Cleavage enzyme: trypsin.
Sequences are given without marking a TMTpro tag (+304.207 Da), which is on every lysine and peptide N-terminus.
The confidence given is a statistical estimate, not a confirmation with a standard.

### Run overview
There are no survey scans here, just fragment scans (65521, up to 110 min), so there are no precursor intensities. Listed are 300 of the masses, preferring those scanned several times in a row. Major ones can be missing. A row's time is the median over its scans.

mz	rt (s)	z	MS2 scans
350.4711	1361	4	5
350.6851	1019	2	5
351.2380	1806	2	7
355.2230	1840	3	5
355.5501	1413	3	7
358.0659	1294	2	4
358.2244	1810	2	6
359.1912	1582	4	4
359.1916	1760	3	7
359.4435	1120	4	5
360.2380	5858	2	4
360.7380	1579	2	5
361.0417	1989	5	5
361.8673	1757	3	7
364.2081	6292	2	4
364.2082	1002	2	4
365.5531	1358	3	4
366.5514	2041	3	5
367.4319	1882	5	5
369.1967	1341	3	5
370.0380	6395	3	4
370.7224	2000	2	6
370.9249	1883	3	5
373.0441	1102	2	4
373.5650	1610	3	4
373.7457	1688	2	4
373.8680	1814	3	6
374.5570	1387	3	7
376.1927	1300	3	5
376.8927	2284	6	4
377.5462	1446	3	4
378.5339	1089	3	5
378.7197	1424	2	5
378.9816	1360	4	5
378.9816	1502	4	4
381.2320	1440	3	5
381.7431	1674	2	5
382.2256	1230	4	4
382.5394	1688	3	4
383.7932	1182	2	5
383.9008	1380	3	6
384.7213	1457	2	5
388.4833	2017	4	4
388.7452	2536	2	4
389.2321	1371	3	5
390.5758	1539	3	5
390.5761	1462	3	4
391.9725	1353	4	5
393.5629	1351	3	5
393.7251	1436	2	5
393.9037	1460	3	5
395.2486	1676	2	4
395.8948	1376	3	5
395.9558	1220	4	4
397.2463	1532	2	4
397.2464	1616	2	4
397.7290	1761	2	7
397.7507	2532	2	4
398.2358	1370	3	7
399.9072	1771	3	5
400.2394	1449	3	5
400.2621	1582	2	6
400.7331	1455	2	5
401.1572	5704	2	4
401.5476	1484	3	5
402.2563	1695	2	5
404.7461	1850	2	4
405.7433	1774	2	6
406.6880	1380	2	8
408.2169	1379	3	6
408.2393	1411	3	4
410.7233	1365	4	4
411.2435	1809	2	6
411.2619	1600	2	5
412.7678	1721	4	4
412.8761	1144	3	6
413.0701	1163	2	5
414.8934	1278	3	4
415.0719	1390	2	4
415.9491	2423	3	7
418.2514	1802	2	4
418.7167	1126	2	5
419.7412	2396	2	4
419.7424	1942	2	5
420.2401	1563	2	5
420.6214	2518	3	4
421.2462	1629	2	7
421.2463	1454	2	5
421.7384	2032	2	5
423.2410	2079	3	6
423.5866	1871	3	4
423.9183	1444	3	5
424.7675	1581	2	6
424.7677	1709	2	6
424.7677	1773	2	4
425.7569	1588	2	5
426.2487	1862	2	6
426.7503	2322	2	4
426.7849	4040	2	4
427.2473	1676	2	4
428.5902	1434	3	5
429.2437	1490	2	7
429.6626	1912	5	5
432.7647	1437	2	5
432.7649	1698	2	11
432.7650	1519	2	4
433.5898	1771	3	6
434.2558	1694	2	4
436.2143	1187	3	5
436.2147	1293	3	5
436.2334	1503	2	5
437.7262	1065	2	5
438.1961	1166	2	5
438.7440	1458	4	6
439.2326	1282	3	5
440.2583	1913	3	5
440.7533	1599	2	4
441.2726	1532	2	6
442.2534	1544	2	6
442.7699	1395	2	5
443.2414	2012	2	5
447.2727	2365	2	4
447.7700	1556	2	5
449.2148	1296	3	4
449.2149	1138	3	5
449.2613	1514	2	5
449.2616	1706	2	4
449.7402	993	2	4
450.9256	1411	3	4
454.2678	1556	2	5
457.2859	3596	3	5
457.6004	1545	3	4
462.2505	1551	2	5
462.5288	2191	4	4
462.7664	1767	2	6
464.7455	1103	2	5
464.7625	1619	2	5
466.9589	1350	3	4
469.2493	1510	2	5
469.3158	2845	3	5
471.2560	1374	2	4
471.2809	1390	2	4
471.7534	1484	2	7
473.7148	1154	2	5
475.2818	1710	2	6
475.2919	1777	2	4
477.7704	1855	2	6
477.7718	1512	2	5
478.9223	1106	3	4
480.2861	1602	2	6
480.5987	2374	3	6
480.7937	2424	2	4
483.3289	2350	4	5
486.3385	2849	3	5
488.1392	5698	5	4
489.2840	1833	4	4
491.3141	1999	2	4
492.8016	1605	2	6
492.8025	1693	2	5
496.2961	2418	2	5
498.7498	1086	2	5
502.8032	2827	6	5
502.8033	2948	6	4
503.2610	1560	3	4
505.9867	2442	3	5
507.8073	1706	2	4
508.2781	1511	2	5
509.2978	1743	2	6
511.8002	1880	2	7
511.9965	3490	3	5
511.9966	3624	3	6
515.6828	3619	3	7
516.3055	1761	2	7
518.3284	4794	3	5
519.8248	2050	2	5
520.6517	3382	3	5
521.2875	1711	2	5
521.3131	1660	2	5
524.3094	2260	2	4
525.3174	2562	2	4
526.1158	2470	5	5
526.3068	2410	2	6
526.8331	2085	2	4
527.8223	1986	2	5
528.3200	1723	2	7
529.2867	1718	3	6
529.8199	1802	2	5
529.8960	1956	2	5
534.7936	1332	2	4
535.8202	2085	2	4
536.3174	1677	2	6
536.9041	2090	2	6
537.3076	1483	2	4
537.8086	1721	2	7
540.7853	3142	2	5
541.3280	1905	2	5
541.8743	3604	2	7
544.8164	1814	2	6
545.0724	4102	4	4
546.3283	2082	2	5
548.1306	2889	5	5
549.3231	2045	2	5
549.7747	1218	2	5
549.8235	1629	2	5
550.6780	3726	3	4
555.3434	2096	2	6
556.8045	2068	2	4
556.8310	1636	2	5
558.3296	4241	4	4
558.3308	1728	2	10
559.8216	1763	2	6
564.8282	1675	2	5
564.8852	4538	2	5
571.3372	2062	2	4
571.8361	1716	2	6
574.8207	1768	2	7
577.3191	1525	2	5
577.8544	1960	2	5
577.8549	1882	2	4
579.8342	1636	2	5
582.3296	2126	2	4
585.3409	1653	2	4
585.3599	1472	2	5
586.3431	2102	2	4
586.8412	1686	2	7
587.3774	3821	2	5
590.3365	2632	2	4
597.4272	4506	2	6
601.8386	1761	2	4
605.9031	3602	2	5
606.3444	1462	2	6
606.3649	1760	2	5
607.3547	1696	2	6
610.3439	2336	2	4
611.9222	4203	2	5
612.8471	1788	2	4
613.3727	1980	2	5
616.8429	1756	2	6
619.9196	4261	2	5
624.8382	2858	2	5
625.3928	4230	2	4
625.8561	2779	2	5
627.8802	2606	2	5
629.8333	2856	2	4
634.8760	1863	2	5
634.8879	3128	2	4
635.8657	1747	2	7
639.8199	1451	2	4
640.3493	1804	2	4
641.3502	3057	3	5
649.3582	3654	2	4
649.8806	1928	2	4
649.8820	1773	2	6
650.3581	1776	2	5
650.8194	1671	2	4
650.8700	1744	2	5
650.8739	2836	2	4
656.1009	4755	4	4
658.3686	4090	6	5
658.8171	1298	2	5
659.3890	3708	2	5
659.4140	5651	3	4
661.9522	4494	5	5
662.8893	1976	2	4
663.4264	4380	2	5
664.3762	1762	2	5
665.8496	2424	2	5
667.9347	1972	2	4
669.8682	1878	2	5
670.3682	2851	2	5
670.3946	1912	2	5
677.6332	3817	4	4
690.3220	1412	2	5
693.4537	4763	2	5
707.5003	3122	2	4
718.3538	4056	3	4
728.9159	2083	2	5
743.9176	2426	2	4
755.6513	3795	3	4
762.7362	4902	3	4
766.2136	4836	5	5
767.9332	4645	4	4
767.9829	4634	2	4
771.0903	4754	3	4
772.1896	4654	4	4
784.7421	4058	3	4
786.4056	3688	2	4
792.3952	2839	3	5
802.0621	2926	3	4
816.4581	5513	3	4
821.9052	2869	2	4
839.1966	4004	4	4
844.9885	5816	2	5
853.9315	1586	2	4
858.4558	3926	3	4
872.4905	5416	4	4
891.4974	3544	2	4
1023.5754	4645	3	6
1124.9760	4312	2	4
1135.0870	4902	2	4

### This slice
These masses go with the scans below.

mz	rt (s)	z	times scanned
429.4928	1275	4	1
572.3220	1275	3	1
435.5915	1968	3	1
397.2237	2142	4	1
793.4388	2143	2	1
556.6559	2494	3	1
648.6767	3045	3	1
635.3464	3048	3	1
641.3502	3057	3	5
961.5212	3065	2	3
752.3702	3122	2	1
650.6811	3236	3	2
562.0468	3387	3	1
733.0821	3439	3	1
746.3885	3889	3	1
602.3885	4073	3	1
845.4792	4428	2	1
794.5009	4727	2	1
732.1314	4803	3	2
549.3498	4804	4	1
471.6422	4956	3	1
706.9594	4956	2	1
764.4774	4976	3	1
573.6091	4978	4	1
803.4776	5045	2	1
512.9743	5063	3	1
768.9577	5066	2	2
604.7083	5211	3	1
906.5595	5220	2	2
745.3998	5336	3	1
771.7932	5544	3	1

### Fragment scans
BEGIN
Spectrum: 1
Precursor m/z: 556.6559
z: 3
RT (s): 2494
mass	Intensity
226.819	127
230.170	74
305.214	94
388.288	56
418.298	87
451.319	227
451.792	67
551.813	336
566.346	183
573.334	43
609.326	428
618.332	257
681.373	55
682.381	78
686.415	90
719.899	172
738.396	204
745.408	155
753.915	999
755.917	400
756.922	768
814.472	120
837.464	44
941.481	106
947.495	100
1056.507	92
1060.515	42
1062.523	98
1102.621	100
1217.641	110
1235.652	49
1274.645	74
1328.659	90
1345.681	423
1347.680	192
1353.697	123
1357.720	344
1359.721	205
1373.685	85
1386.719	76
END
Shortlist:
* IREQVGDDK, confident
Interpreted peaks:
305.214 whole tag
418.298 b1
451.319 y1
551.813 b7^2
566.346 y2
609.326 b8^2
681.373 y3
686.415 b3-NH3
738.396 y4
814.472 b4-NH3
837.464 y5
1102.621 b7
1217.641 b8

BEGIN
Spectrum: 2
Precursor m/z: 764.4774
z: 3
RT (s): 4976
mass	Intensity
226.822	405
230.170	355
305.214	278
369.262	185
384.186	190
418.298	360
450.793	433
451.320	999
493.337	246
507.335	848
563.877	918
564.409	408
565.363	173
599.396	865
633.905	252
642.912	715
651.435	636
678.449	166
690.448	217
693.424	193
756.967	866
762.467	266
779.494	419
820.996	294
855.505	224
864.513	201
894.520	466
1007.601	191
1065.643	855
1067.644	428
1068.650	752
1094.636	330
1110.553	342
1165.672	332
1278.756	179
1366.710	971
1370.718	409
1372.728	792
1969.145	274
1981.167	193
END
Shortlist:
* KYLLASLDQSLK, likely
* KYLIASLDQSLK, unlikely
I/L variants: identical fragment masses.
Interpreted peaks, assuming the first:
305.214 whole tag
369.262 b1^2
450.793 b2^2
451.320 y1
507.335 b3^2
563.877 b4^2
564.409 y2
599.396 b5^2
633.905 b6-H2O^2
642.912 b6^2
651.435 y3
690.448 b7-H2O^2
756.967 b8^2
762.467 y4-NH3
779.494 y4
820.996 b9^2
855.505 b10-H2O^2
864.513 b10^2
894.520 y5
1007.601 y6
1094.636 y7
1165.672 y8
1278.756 y9

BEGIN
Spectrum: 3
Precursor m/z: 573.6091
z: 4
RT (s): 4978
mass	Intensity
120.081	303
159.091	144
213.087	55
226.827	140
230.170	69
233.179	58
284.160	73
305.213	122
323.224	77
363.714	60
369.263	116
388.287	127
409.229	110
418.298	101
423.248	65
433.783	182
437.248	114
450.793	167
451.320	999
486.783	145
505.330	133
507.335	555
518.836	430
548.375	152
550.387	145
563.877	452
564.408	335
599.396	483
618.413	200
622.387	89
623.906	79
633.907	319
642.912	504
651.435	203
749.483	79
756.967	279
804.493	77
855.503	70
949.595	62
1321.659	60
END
Shortlist:
* KYLLASLDQSLK, likely
* KYLIASLDQSLK, unlikely
I/L variants: identical fragment masses.
Interpreted peaks, assuming the first:
305.213 whole tag
369.263 b1^2
450.793 b2^2
451.320 y1
507.335 b3^2
563.877 b4^2
564.408 y2
599.396 b5^2
633.907 b6-H2O^2
642.912 b6^2
651.435 y3
756.967 b8^2
855.503 b10-H2O^2

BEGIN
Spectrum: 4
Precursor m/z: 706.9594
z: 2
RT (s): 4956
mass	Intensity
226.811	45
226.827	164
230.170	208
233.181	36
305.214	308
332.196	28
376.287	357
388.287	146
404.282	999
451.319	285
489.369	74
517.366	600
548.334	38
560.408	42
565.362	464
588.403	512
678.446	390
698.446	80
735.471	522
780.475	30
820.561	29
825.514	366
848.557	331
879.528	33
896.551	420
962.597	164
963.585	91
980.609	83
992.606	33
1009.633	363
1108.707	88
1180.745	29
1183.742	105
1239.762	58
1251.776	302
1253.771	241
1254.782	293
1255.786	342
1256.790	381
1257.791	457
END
Shortlist:
* VIAFLNK, confident
Interpreted peaks:
305.214 whole tag
332.196 int(IAF)
376.287 a1
404.282 b1
451.319 y1
489.369 a2
517.366 b2
548.334 y2-NH3
560.408 a3
565.362 y2
588.403 b3
678.446 y3
698.446 p-NH3^2
735.471 b4
820.561 a5
825.514 y4
848.557 b5
879.528 y5-NH3
896.551 y5
962.597 b6
992.606 y6-NH3
1009.633 y6

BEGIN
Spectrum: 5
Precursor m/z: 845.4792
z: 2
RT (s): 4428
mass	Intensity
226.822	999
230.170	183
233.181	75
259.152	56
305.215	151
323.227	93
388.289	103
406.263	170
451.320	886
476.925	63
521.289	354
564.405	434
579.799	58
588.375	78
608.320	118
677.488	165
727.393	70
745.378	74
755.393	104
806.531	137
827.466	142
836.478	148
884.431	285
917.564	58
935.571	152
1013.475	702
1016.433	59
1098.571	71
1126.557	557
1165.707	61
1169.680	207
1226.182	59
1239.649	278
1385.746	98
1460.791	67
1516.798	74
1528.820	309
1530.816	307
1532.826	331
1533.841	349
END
Shortlist:
* TDSFEEIIK, confident
Interpreted peaks:
305.215 whole tag
406.263 b1
451.320 y1
521.289 b2
564.405 y2
608.320 b3
677.488 y3
727.393 a4
755.393 b4
806.531 y4
836.478 p-H2O^2
884.431 b5
917.564 y5-H2O
935.571 y5
1013.475 b6
1098.571 a7
1126.557 b7
1169.680 y7
1239.649 b8

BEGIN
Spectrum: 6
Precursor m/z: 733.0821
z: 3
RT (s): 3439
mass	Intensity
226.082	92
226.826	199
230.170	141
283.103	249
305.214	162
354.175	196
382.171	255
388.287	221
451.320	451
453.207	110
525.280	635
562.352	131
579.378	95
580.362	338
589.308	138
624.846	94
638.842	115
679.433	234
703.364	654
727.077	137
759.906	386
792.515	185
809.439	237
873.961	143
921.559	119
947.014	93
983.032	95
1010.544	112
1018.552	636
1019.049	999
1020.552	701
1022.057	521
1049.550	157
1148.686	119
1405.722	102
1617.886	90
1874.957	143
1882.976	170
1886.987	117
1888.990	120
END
Shortlist:
* LSGRSEDQVELVEK, confident
Interpreted peaks:
305.214 whole tag
451.320 y1
525.280 b7^2
562.352 b3
580.362 y2
589.308 b8^2
638.842 b9^2
679.433 y3
703.364 b10^2
727.077 p-H2O^3
759.906 b11^2
792.515 y4
809.439 b12^2
873.961 b13^2
921.559 y5
1049.550 b7
1148.686 y7
1405.722 b10
1617.886 b12

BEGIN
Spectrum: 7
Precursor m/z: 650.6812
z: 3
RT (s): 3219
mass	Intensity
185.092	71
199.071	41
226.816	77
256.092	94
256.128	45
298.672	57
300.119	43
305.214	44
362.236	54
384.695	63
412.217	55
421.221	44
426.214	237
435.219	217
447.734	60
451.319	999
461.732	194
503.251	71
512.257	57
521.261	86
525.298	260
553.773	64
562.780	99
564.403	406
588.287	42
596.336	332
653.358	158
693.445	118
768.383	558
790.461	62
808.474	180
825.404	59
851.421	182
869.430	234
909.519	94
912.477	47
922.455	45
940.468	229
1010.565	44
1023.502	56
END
Shortlist:
* GYAGDTATTS[Formyl]EIK, probable
Interpreted peaks:
305.214 whole tag
362.236 b1
451.319 y1
525.298 b2
564.403 y2
596.336 b3
653.358 b4
693.445 y3
768.383 b5
790.461 y4-H2O
808.474 y4
851.421 b6-H2O
869.430 b6
909.519 y5
912.477 a7
922.455 b7-H2O
940.468 b7
1010.565 y6
1023.502 b8-H2O

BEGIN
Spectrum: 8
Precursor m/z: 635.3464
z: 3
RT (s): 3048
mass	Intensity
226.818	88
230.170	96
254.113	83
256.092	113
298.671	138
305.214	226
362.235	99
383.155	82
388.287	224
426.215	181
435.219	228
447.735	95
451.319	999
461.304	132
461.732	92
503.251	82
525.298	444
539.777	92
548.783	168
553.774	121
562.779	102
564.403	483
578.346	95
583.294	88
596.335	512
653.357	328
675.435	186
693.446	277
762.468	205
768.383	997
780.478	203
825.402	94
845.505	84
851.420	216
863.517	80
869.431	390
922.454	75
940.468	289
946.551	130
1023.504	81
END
Relative to scan 7, this peptide measures about 46.00 Da lighter. Recurring here: scan 7's b3, b4, b5, b6, b7, y1, y2 and y3. Shifted by that mass: scan 7's y5 to 863.517.
Shortlist:
* GYAGDTATT[Dehydrated]SEIK, likely
* GYAGDTAT[Dehydrated]TSEIK, unlikely
Too few site-determining ions to place the modification firmly.
Interpreted peaks, assuming the first:
305.214 whole tag
362.235 b1
451.319 y1
525.298 b2
564.403 y2
596.335 b3
653.357 b4
675.435 y3-H2O
693.446 y3
762.468 y4-H2O
768.383 b5
780.478 y4
845.505 y5-H2O
851.420 b6-H2O
863.517 y5
869.431 b6
922.454 b7-H2O
940.468 b7
946.551 y6-H2O
1023.504 b8-H2O

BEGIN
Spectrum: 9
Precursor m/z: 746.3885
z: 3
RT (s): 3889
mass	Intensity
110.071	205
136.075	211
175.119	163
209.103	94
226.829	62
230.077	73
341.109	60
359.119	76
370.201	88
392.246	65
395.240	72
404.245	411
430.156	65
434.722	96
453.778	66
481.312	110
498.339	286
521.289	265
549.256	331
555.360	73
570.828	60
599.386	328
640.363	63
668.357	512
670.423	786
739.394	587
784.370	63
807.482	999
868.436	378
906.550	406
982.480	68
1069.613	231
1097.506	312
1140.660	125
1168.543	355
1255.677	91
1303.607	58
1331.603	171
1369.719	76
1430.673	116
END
Shortlist:
* SEFAENDAYVHATPLIR, confident
Interpreted peaks:
110.071 imm. H
136.075 imm. Y
175.119 y1
209.103 int(HA)
230.077 int(ND)
341.109 int(END-H2O)
359.119 int(END)
392.246 b1
395.240 y7-H2O^2
404.245 y7^2
430.156 int(AEND)
453.778 y8^2
481.312 y4-NH3
498.339 y4
521.289 b2
570.828 y10^2
599.386 y5
640.363 a3
668.357 b3
670.423 y6
739.394 b4
784.370 b11^2
807.482 y7
868.436 b5
906.550 y8
982.480 b6
1069.613 y9
1097.506 b7
1140.660 y10
1168.543 b8
1255.677 y11
1303.607 a9
1331.603 b9
1369.719 y12
1430.673 b10

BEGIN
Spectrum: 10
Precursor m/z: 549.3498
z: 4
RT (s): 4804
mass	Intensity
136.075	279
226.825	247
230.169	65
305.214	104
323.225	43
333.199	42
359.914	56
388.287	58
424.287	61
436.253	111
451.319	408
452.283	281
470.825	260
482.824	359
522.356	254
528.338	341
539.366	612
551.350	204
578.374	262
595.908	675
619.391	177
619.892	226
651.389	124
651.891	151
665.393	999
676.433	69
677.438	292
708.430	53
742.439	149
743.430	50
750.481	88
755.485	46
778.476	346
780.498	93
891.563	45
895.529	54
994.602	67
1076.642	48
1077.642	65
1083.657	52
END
Shortlist:
* KLNLLYVGYAK, confident
Interpreted peaks:
136.075 imm. Y
305.214 whole tag
451.319 y1
482.824 b3^2
522.356 y2
539.366 b4^2
595.908 b5^2
677.438 b6^2
742.439 y4
755.485 b8^2

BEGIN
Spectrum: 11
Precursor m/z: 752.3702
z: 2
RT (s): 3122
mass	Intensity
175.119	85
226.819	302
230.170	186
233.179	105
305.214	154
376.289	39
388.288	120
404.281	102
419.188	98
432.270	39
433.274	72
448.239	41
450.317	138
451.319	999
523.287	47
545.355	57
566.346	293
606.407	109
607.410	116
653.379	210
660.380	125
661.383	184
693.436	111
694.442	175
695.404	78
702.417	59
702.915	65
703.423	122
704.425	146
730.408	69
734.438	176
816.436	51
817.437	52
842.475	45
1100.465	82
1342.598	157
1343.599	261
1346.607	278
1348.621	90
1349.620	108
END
Shortlist:
* VYQFQDEDR, probable
Interpreted peaks:
175.119 y1
305.214 whole tag
376.289 a1
404.281 b1
419.188 y3
695.404 b3
842.475 b4
1100.465 y8

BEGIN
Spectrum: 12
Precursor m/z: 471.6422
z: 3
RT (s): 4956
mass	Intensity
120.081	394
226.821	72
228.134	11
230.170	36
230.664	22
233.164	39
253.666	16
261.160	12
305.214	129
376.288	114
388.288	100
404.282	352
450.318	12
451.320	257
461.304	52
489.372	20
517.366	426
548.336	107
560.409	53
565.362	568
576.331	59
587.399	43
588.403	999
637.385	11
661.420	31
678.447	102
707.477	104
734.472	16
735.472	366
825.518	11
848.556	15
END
Same neutral mass as scan 4, in a different charge state and at about the same time. Recurring here: scan 4's b2, b3, b4, b5, y1, y2, y3 and y4.
Shortlist:
* VIAFLNK, confident
Interpreted peaks:
120.081 imm. F
228.134 int(LN)
233.164 int(FL-CO)
261.160 int(FL)
305.214 whole tag
376.288 a1
404.282 b1
451.320 y1
489.372 a2
517.366 b2
548.336 y2-NH3
560.409 a3
565.362 y2
588.403 b3
661.420 y3-NH3
678.447 y3
707.477 a4
735.472 b4
825.518 y4
848.556 b5

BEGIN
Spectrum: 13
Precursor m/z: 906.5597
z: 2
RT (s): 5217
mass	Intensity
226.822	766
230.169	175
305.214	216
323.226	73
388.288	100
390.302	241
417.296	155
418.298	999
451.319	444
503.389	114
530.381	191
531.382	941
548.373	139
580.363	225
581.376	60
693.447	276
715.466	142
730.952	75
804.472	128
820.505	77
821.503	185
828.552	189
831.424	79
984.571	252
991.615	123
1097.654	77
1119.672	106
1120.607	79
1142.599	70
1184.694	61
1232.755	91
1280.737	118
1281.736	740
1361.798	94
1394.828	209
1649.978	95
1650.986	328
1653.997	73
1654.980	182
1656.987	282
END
Shortlist:
* LLPSLYQLEK, confident
Interpreted peaks:
305.214 whole tag
390.302 a1
418.298 b1
451.319 y1
503.389 a2
531.382 b2
580.363 y2
693.447 y3
715.466 b4
804.472 y4-NH3
821.503 y4
828.552 b5
984.571 y5
991.615 b6
1097.654 y6
1119.672 b7
1184.694 y7
1232.755 b8
1281.736 y8
1361.798 b9
1394.828 y9

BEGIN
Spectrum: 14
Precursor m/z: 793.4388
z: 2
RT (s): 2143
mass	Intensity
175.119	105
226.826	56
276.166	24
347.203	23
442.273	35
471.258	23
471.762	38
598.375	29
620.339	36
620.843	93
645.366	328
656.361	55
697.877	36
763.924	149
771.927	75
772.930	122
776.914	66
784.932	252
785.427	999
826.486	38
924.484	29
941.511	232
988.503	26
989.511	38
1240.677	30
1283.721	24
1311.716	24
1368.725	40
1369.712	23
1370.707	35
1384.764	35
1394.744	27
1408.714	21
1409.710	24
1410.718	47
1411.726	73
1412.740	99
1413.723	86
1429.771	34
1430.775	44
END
Shortlist:
* HRVEDALNATR, confident
Interpreted peaks:
175.119 y1
276.166 y2
347.203 y3
442.273 b1
471.258 b5^2
598.375 b2
620.339 b8^2
645.366 y6
784.932 p-NH3^2
826.486 b4
924.484 b5-NH3
941.511 b5
988.503 y9
1394.744 b10-NH3

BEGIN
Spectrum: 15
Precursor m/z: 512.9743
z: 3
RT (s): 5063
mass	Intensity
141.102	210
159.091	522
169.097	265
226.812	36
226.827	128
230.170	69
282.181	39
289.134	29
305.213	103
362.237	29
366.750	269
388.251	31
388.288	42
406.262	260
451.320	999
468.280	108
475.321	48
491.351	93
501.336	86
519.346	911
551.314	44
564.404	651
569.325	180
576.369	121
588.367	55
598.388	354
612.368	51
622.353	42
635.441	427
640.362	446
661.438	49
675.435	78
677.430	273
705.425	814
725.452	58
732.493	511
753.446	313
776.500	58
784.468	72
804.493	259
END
Shortlist:
* YTALWFK, confident
Interpreted peaks:
159.091 imm. W
305.213 whole tag
451.320 y1
468.280 b1
551.314 b2-H2O
569.325 b2
598.388 y2
612.368 a3
622.353 b3-H2O
640.362 b3
725.452 a4
753.446 b4
784.468 y3
Further peaks fit a co-eluting peptide: TLWVPALK, 3+, precursor 512.66. Ions: b2 519.346, y2 564.404, y3 635.441, b3 705.425, y4 732.493, b4 804.493

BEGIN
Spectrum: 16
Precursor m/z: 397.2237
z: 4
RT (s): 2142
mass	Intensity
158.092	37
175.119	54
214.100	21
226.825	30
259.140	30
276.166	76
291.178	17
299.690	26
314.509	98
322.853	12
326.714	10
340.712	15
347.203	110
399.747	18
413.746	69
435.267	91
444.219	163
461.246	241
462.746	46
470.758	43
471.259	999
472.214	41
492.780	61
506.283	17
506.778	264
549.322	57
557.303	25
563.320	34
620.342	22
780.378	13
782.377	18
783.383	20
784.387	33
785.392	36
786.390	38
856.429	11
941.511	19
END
The same neutral mass as scan 14, at another charge and at about the same time. Recurring here: scan 14's b5, b5^2, b8^2, y1, y2 and y3.
Shortlist:
* HRVEDALNATR, confident
Interpreted peaks:
158.092 y1-NH3
175.119 y1
259.140 y2-NH3
276.166 y2
291.178 b2-NH3^2
299.690 b2^2
314.509 b5^3
340.712 b3-NH3^2
347.203 y3
413.746 b4^2
444.219 y4-NH3
461.246 y4
462.746 b5-NH3^2
471.259 b5^2
506.778 b6^2
557.303 y5-NH3
563.320 b7^2
620.342 b8^2
941.511 b5

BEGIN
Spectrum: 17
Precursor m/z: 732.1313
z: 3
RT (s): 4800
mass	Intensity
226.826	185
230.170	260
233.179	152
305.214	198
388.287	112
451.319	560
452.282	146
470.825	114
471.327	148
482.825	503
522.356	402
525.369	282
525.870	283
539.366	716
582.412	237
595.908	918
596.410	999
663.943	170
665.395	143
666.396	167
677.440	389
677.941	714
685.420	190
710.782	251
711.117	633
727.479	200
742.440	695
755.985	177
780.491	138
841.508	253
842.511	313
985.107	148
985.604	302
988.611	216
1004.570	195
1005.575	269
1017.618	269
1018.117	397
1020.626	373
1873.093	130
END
Same neutral mass as scan 10, at another charge and at about the same time. Shared peaks include scan 10's b3^2, b4^2, b5^2, b6^2, y1, y2 and y4.
Shortlist:
* KLNLLYVGYAK, confident
Interpreted peaks:
305.214 whole tag
451.319 y1
482.825 b3^2
522.356 y2
539.366 b4^2
595.908 b5^2
596.410 b5^2 M+1
677.440 b6^2
685.420 y3
742.440 y4
841.508 y5
1004.570 y6

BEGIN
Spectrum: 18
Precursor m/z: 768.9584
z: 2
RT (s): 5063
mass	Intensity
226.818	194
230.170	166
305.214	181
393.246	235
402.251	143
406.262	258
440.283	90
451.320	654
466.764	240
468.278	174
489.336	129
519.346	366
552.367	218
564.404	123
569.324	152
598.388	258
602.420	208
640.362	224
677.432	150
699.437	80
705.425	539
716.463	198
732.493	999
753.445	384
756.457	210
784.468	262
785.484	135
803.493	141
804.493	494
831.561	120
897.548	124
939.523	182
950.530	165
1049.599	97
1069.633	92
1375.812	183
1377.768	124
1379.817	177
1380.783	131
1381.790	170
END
Same neutral mass as scan 15, in a different charge state and at about the same time. Recurring here: that scan's b1, b2, b3, b4, y1, y2 and y3.
Shortlist:
* YTALWFK, confident
Interpreted peaks:
305.214 whole tag
440.283 a1
451.320 y1
468.278 b1
569.324 b2
598.388 y2
640.362 b3
753.445 b4
784.468 y3
897.548 y4
939.523 b5
1069.633 y6
Further peaks fit a co-eluting peptide: ALLNSM[Oxidation]VIGVTEGFTK, 3+, precursor 768.78. Ions: b2 489.336, y2 552.367, b3 602.420, y3 699.437, b4 716.463, y4 756.457, b5 803.493, b6 950.530, b7 1049.599

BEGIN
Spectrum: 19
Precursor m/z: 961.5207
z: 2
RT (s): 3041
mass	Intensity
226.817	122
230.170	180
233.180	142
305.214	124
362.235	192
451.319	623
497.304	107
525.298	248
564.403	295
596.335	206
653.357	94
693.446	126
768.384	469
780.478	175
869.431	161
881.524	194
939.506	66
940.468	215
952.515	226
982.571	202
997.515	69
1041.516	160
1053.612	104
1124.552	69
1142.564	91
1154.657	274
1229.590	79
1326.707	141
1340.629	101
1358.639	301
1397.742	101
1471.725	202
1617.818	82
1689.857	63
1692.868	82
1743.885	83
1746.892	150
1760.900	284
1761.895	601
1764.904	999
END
Against scan 7, the neutral mass is about 27.99 Da lighter. Shared peaks include scan 7's b3, b4, b5, b6, b7, y1, y2 and y3. Shifted by that mass: scan 7's y4 to 780.478, y5 to 881.524, y6 to 982.571.
Shortlist:
* GYAGDTATTSEIK, confident
Interpreted peaks:
305.214 whole tag
362.235 b1
451.319 y1
497.304 a2
525.298 b2
564.403 y2
596.335 b3
653.357 b4
693.446 y3
768.384 b5
780.478 y4
869.431 b6
881.524 y5
940.468 b7
952.515 p-H2O^2
982.571 y6
1041.516 b8
1053.612 y7
1124.552 b9-H2O
1142.564 b9
1154.657 y8
1229.590 b10
1326.707 y10
1340.629 b11-H2O
1358.639 b11
1397.742 y11
1471.725 b12

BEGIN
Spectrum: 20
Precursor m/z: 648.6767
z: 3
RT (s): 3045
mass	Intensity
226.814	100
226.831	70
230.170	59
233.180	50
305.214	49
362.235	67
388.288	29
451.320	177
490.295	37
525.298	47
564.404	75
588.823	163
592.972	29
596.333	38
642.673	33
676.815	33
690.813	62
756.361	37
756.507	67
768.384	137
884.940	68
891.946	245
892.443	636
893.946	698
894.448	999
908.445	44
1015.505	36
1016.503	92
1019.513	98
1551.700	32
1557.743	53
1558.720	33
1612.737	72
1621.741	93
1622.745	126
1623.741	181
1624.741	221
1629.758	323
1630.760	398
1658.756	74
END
Shortlist:
* GYAGDTATTSEIK, carrying a sodium ion in place of a proton (+21.982 Da) at an undetermined site, possible
Interpreted peaks:
305.214 whole tag
362.235 b1
451.320 y1
525.298 b2
564.404 y2
588.823 y8^2
596.333 b3
642.673 p-H2O^3
768.384 b5

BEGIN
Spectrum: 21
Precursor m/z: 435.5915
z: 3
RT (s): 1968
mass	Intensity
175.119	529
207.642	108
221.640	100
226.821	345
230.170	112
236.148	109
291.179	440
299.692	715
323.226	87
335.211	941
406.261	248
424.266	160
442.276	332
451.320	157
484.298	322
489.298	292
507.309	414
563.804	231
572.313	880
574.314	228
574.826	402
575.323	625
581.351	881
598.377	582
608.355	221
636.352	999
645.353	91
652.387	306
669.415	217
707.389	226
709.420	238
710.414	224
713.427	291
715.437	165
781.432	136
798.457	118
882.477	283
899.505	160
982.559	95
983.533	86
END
Shortlist:
* TTEAPGLRR, confident
Interpreted peaks:
175.119 y1
291.179 y5-NH3^2
299.692 y5^2
335.211 y6^2
406.261 b1
424.266 int(PGLR)
484.298 y4-NH3
489.298 b2-H2O
507.309 b2
581.351 y5-NH3
598.377 y5
608.355 a3
636.352 b3
652.387 y6-NH3
669.415 y6
707.389 b4
781.432 y7-NH3
798.457 y7
882.477 y8-NH3
899.505 y8

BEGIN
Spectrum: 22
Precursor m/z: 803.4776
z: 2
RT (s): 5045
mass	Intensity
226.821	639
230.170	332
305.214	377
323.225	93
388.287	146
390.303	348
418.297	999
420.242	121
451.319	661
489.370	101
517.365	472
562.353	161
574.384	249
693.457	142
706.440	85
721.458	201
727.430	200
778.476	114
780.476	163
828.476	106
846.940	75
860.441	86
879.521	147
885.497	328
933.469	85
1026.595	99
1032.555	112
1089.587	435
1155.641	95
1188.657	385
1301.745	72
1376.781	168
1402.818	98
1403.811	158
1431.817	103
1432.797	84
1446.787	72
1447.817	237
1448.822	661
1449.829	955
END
Shortlist:
* LVGFGTFT[Formyl]K, probable
Interpreted peaks:
305.214 whole tag
390.303 a1
418.297 b1
451.319 y1
489.370 a2
517.365 b2
562.353 y2-H2O
574.384 b3
693.457 a4
721.458 b4
727.430 y3
778.476 b5
828.476 y4
879.521 b6
885.497 y5
1026.595 b7
1032.555 y6
1089.587 y7
1155.641 b8
1188.657 y8

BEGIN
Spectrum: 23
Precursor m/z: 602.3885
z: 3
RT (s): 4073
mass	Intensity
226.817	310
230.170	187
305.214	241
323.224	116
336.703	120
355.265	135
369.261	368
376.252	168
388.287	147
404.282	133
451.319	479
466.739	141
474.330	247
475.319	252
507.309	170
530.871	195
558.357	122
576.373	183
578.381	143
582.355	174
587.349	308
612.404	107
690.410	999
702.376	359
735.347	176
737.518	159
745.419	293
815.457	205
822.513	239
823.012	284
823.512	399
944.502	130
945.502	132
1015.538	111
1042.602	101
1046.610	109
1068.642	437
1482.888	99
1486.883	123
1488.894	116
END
Shortlist:
* KPLIYMK, confident
Interpreted peaks:
305.214 whole tag
369.261 b1^2
451.319 y1
474.330 b3^2
530.871 b4^2
582.355 y2
612.404 b5^2
737.518 b1
745.419 y3
1068.642 y6

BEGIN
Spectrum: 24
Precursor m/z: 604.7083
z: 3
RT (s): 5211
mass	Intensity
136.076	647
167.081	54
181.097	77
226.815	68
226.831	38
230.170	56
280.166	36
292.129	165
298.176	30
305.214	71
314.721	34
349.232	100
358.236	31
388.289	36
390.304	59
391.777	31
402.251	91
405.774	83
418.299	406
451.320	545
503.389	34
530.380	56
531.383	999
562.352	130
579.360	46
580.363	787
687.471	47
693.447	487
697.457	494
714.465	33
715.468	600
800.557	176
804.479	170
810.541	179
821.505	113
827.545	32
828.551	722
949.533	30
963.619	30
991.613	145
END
The same neutral mass as scan 13, in a different charge state and at about the same time. Recurring here: that scan's b2, b4, b5, b6, y1, y2, y3 and y4.
Shortlist:
* LLPSLYQLEK, confident
Interpreted peaks:
136.076 imm. Y
280.166 int(LPS-H2O)
292.129 int(YQ)
298.176 int(LPS)
305.214 whole tag
390.304 a1
402.251 y4-H2O^2
418.299 b1
451.320 y1
503.389 a2
531.383 b2
562.352 y2-H2O
580.363 y2
687.471 a4
693.447 y3
697.457 b4-H2O
715.468 b4
800.557 a5
804.479 y4-NH3
810.541 b5-H2O
821.505 y4
828.551 b5
963.619 a6
991.613 b6

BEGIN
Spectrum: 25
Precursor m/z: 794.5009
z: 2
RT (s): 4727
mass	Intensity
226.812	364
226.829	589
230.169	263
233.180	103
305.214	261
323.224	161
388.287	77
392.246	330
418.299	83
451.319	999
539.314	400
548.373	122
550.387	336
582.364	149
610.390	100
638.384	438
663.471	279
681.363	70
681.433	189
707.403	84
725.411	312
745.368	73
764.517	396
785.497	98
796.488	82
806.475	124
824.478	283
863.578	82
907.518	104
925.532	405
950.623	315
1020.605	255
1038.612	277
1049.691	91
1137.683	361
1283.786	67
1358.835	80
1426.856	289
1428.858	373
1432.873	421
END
Shortlist:
* SFVSVTLVK, confident
Interpreted peaks:
305.214 whole tag
392.246 b1
451.319 y1
539.314 b2
550.387 y2
610.390 a3
638.384 b3
663.471 y3
707.403 b4-H2O
725.411 b4
764.517 y4
785.497 p-H2O^2
796.488 a5
806.475 b5-H2O
824.478 b5
863.578 y5
907.518 b6-H2O
925.532 b6
950.623 y6
1020.605 b7-H2O
1038.612 b7
1049.691 y7
1137.683 b8

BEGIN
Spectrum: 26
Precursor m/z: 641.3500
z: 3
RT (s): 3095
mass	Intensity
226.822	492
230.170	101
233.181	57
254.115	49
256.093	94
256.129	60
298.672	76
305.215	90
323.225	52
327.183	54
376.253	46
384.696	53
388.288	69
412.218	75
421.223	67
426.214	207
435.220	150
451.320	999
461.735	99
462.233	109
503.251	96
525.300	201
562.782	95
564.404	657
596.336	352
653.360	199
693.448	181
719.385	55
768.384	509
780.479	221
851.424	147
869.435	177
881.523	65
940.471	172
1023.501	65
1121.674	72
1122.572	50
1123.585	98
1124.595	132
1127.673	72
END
Same neutral mass as scan 19, at another charge. Shared peaks include that scan's b5, b6, b7, y1, y2, y3, y4 and y5.
Shortlist:
* GYAGDTATTSEIK, confident
Interpreted peaks:
305.215 whole tag
451.320 y1
525.300 b2
564.404 y2
596.336 b3
653.360 b4
693.448 y3
768.384 b5
780.479 y4
851.424 b6-H2O
869.435 b6
881.523 y5
940.471 b7
1023.501 b8-H2O

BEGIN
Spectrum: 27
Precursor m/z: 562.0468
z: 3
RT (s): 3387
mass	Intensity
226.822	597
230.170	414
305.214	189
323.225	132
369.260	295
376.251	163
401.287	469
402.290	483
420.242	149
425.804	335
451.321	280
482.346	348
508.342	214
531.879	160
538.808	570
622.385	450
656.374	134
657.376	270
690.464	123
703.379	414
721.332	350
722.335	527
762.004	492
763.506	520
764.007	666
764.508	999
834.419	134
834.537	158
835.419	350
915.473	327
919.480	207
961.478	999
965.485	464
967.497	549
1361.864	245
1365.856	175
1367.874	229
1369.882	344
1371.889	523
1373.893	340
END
Shortlist:
* KLLVNGK, confident
Interpreted peaks:
305.214 whole tag
369.260 b1^2
425.804 b2^2
451.321 y1
482.346 b3^2
508.342 y2
531.879 b4^2
622.385 y3
834.537 y5

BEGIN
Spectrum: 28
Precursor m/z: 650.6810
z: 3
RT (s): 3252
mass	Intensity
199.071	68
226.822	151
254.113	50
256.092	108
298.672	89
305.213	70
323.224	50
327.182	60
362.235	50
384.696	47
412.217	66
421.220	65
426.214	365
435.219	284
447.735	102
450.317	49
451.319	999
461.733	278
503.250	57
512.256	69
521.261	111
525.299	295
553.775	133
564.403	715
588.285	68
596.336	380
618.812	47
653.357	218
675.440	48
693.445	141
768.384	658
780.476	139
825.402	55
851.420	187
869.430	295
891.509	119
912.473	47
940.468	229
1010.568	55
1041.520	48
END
The same precursor as scan 7. A modification may sit on another residue here, which would move the fragments between the two sites. The peaks in common include that scan's b4, b5, b6, b7, y1, y2, y3 and y6.
Shortlist:
* GYAGDTATT[Formyl]SEIK, probable
Interpreted peaks:
305.213 whole tag
362.235 b1
451.319 y1
525.299 b2
564.403 y2
596.336 b3
653.357 b4
675.440 y3-H2O
693.445 y3
768.384 b5
780.476 y4
851.420 b6-H2O
869.430 b6
891.509 y5-H2O
912.473 a7
940.468 b7
1010.568 y6
1041.520 b8

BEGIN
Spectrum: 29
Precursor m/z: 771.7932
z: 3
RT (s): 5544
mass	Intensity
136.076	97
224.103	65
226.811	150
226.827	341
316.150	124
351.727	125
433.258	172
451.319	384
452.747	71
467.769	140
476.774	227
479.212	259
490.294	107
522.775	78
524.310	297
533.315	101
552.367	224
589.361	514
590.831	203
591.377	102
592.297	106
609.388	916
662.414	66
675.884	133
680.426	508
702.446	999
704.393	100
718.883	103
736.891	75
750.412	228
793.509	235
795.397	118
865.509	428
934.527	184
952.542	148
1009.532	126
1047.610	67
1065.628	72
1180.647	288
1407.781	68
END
Shortlist:
* NAVIYSLDLGGLLAGTK, confident
Interpreted peaks:
136.076 imm. Y
316.150 int(SLD)
451.319 y1
479.212 int(YSLD)
490.294 b2
552.367 y2
589.361 b3
591.377 y3-H2O
609.388 y3
662.414 y4-H2O
680.426 y4
702.446 b4
793.509 y5
865.509 b5
934.527 b6-H2O
952.542 b6
1047.610 b7-H2O
1065.628 b7
1180.647 b8
1407.781 b11

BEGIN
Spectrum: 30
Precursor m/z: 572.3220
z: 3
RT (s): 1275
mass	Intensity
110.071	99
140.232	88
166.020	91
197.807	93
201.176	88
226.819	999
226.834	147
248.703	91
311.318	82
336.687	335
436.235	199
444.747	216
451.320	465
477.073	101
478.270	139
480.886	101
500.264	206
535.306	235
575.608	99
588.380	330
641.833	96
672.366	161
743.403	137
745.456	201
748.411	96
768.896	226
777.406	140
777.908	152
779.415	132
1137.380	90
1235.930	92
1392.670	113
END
Shortlist:
* TEHAQQQHK, confident
Interpreted peaks:
110.071 imm. H
336.687 b3^2
436.235 b5^2
451.320 y1
478.270 y5-NH3^2
500.264 b6^2
535.306 b2
588.380 y2
672.366 b3
743.403 b4

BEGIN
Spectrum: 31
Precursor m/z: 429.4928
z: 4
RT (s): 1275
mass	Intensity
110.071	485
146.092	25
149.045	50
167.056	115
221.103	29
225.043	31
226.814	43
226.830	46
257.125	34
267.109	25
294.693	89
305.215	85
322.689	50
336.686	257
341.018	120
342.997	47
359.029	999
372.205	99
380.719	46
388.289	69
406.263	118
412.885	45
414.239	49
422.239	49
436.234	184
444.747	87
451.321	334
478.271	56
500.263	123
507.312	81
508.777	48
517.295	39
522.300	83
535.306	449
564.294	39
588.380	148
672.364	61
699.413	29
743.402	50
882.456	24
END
Same neutral mass as scan 30, at another charge and at about the same time. Recurring here: that scan's b2, b3, b3^2, b4, b5^2, b6^2, y1 and y2.
Shortlist:
* TEHAQQQHK, confident
Interpreted peaks:
110.071 imm. H
257.125 int(QQ)
267.109 int(EH)
294.693 y2^2
305.215 whole tag
336.686 b3^2
372.205 b4^2
406.263 b1
414.239 y4-NH3^2
436.234 b5^2
451.321 y1
478.271 y5-NH3^2
500.263 b6^2
507.312 a2
517.295 b2-H2O
522.300 y6^2
535.306 b2
564.294 b7^2
588.380 y2
672.364 b3
699.413 y3-NH3
743.402 b4

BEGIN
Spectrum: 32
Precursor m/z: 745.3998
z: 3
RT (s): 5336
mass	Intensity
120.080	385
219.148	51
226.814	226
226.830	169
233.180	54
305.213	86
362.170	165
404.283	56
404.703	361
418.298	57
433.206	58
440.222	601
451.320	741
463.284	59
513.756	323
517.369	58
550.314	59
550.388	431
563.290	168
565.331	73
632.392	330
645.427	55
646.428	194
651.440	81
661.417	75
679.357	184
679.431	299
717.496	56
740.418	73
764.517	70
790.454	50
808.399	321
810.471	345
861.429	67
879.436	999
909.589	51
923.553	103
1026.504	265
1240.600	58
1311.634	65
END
Shortlist:
* GTSEEAFVDAIMEVK, confident
Interpreted peaks:
120.080 imm. F
305.213 whole tag
362.170 int(FVD)
433.206 int(AFVD)
451.320 y1
463.284 b2
550.314 b3
550.388 y2
661.417 y3-H2O
679.357 b4
679.431 y3
808.399 b5
810.471 y4
861.429 b6-H2O
879.436 b6
923.553 y5
1026.504 b7
1240.600 b9
1311.634 b10

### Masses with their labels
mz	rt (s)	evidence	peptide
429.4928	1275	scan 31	TEHAQQQHK
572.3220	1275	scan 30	TEHAQQQHK
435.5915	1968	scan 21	TTEAPGLRR
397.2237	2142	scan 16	HRVEDALNATR
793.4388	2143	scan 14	HRVEDALNATR
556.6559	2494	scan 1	IREQVGDDK
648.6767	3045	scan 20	GYAGDTATTSEIK plus a sodium ion in place of a proton (+21.982 Da), site not determined (only a guess)
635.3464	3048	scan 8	GYAGDTATT[Dehydrated]SEIK (site uncertain)
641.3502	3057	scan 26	GYAGDTATTSEIK
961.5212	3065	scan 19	GYAGDTATTSEIK
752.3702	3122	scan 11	VYQFQDEDR
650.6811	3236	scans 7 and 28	GYAGDTATTS[Formyl]EIK
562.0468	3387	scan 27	KLLVNGK
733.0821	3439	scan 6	LSGRSEDQVELVEK
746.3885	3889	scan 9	SEFAENDAYVHATPLIR
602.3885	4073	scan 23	KPLIYMK
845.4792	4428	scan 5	TDSFEEIIK
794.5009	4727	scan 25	SFVSVTLVK
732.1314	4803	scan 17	KLNLLYVGYAK
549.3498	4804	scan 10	KLNLLYVGYAK
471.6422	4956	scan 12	VIAFLNK
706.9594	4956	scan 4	VIAFLNK
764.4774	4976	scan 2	KYLLASLDQSLK (I or L uncertain)
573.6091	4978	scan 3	KYLLASLDQSLK (I or L uncertain)
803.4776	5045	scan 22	LVGFGTFT[Formyl]K
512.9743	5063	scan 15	YTALWFK
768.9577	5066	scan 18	YTALWFK
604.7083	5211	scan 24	LLPSLYQLEK
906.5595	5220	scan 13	LLPSLYQLEK
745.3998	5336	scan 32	GTSEEAFVDAIMEVK
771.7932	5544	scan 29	NAVIYSLDLGGLLAGTK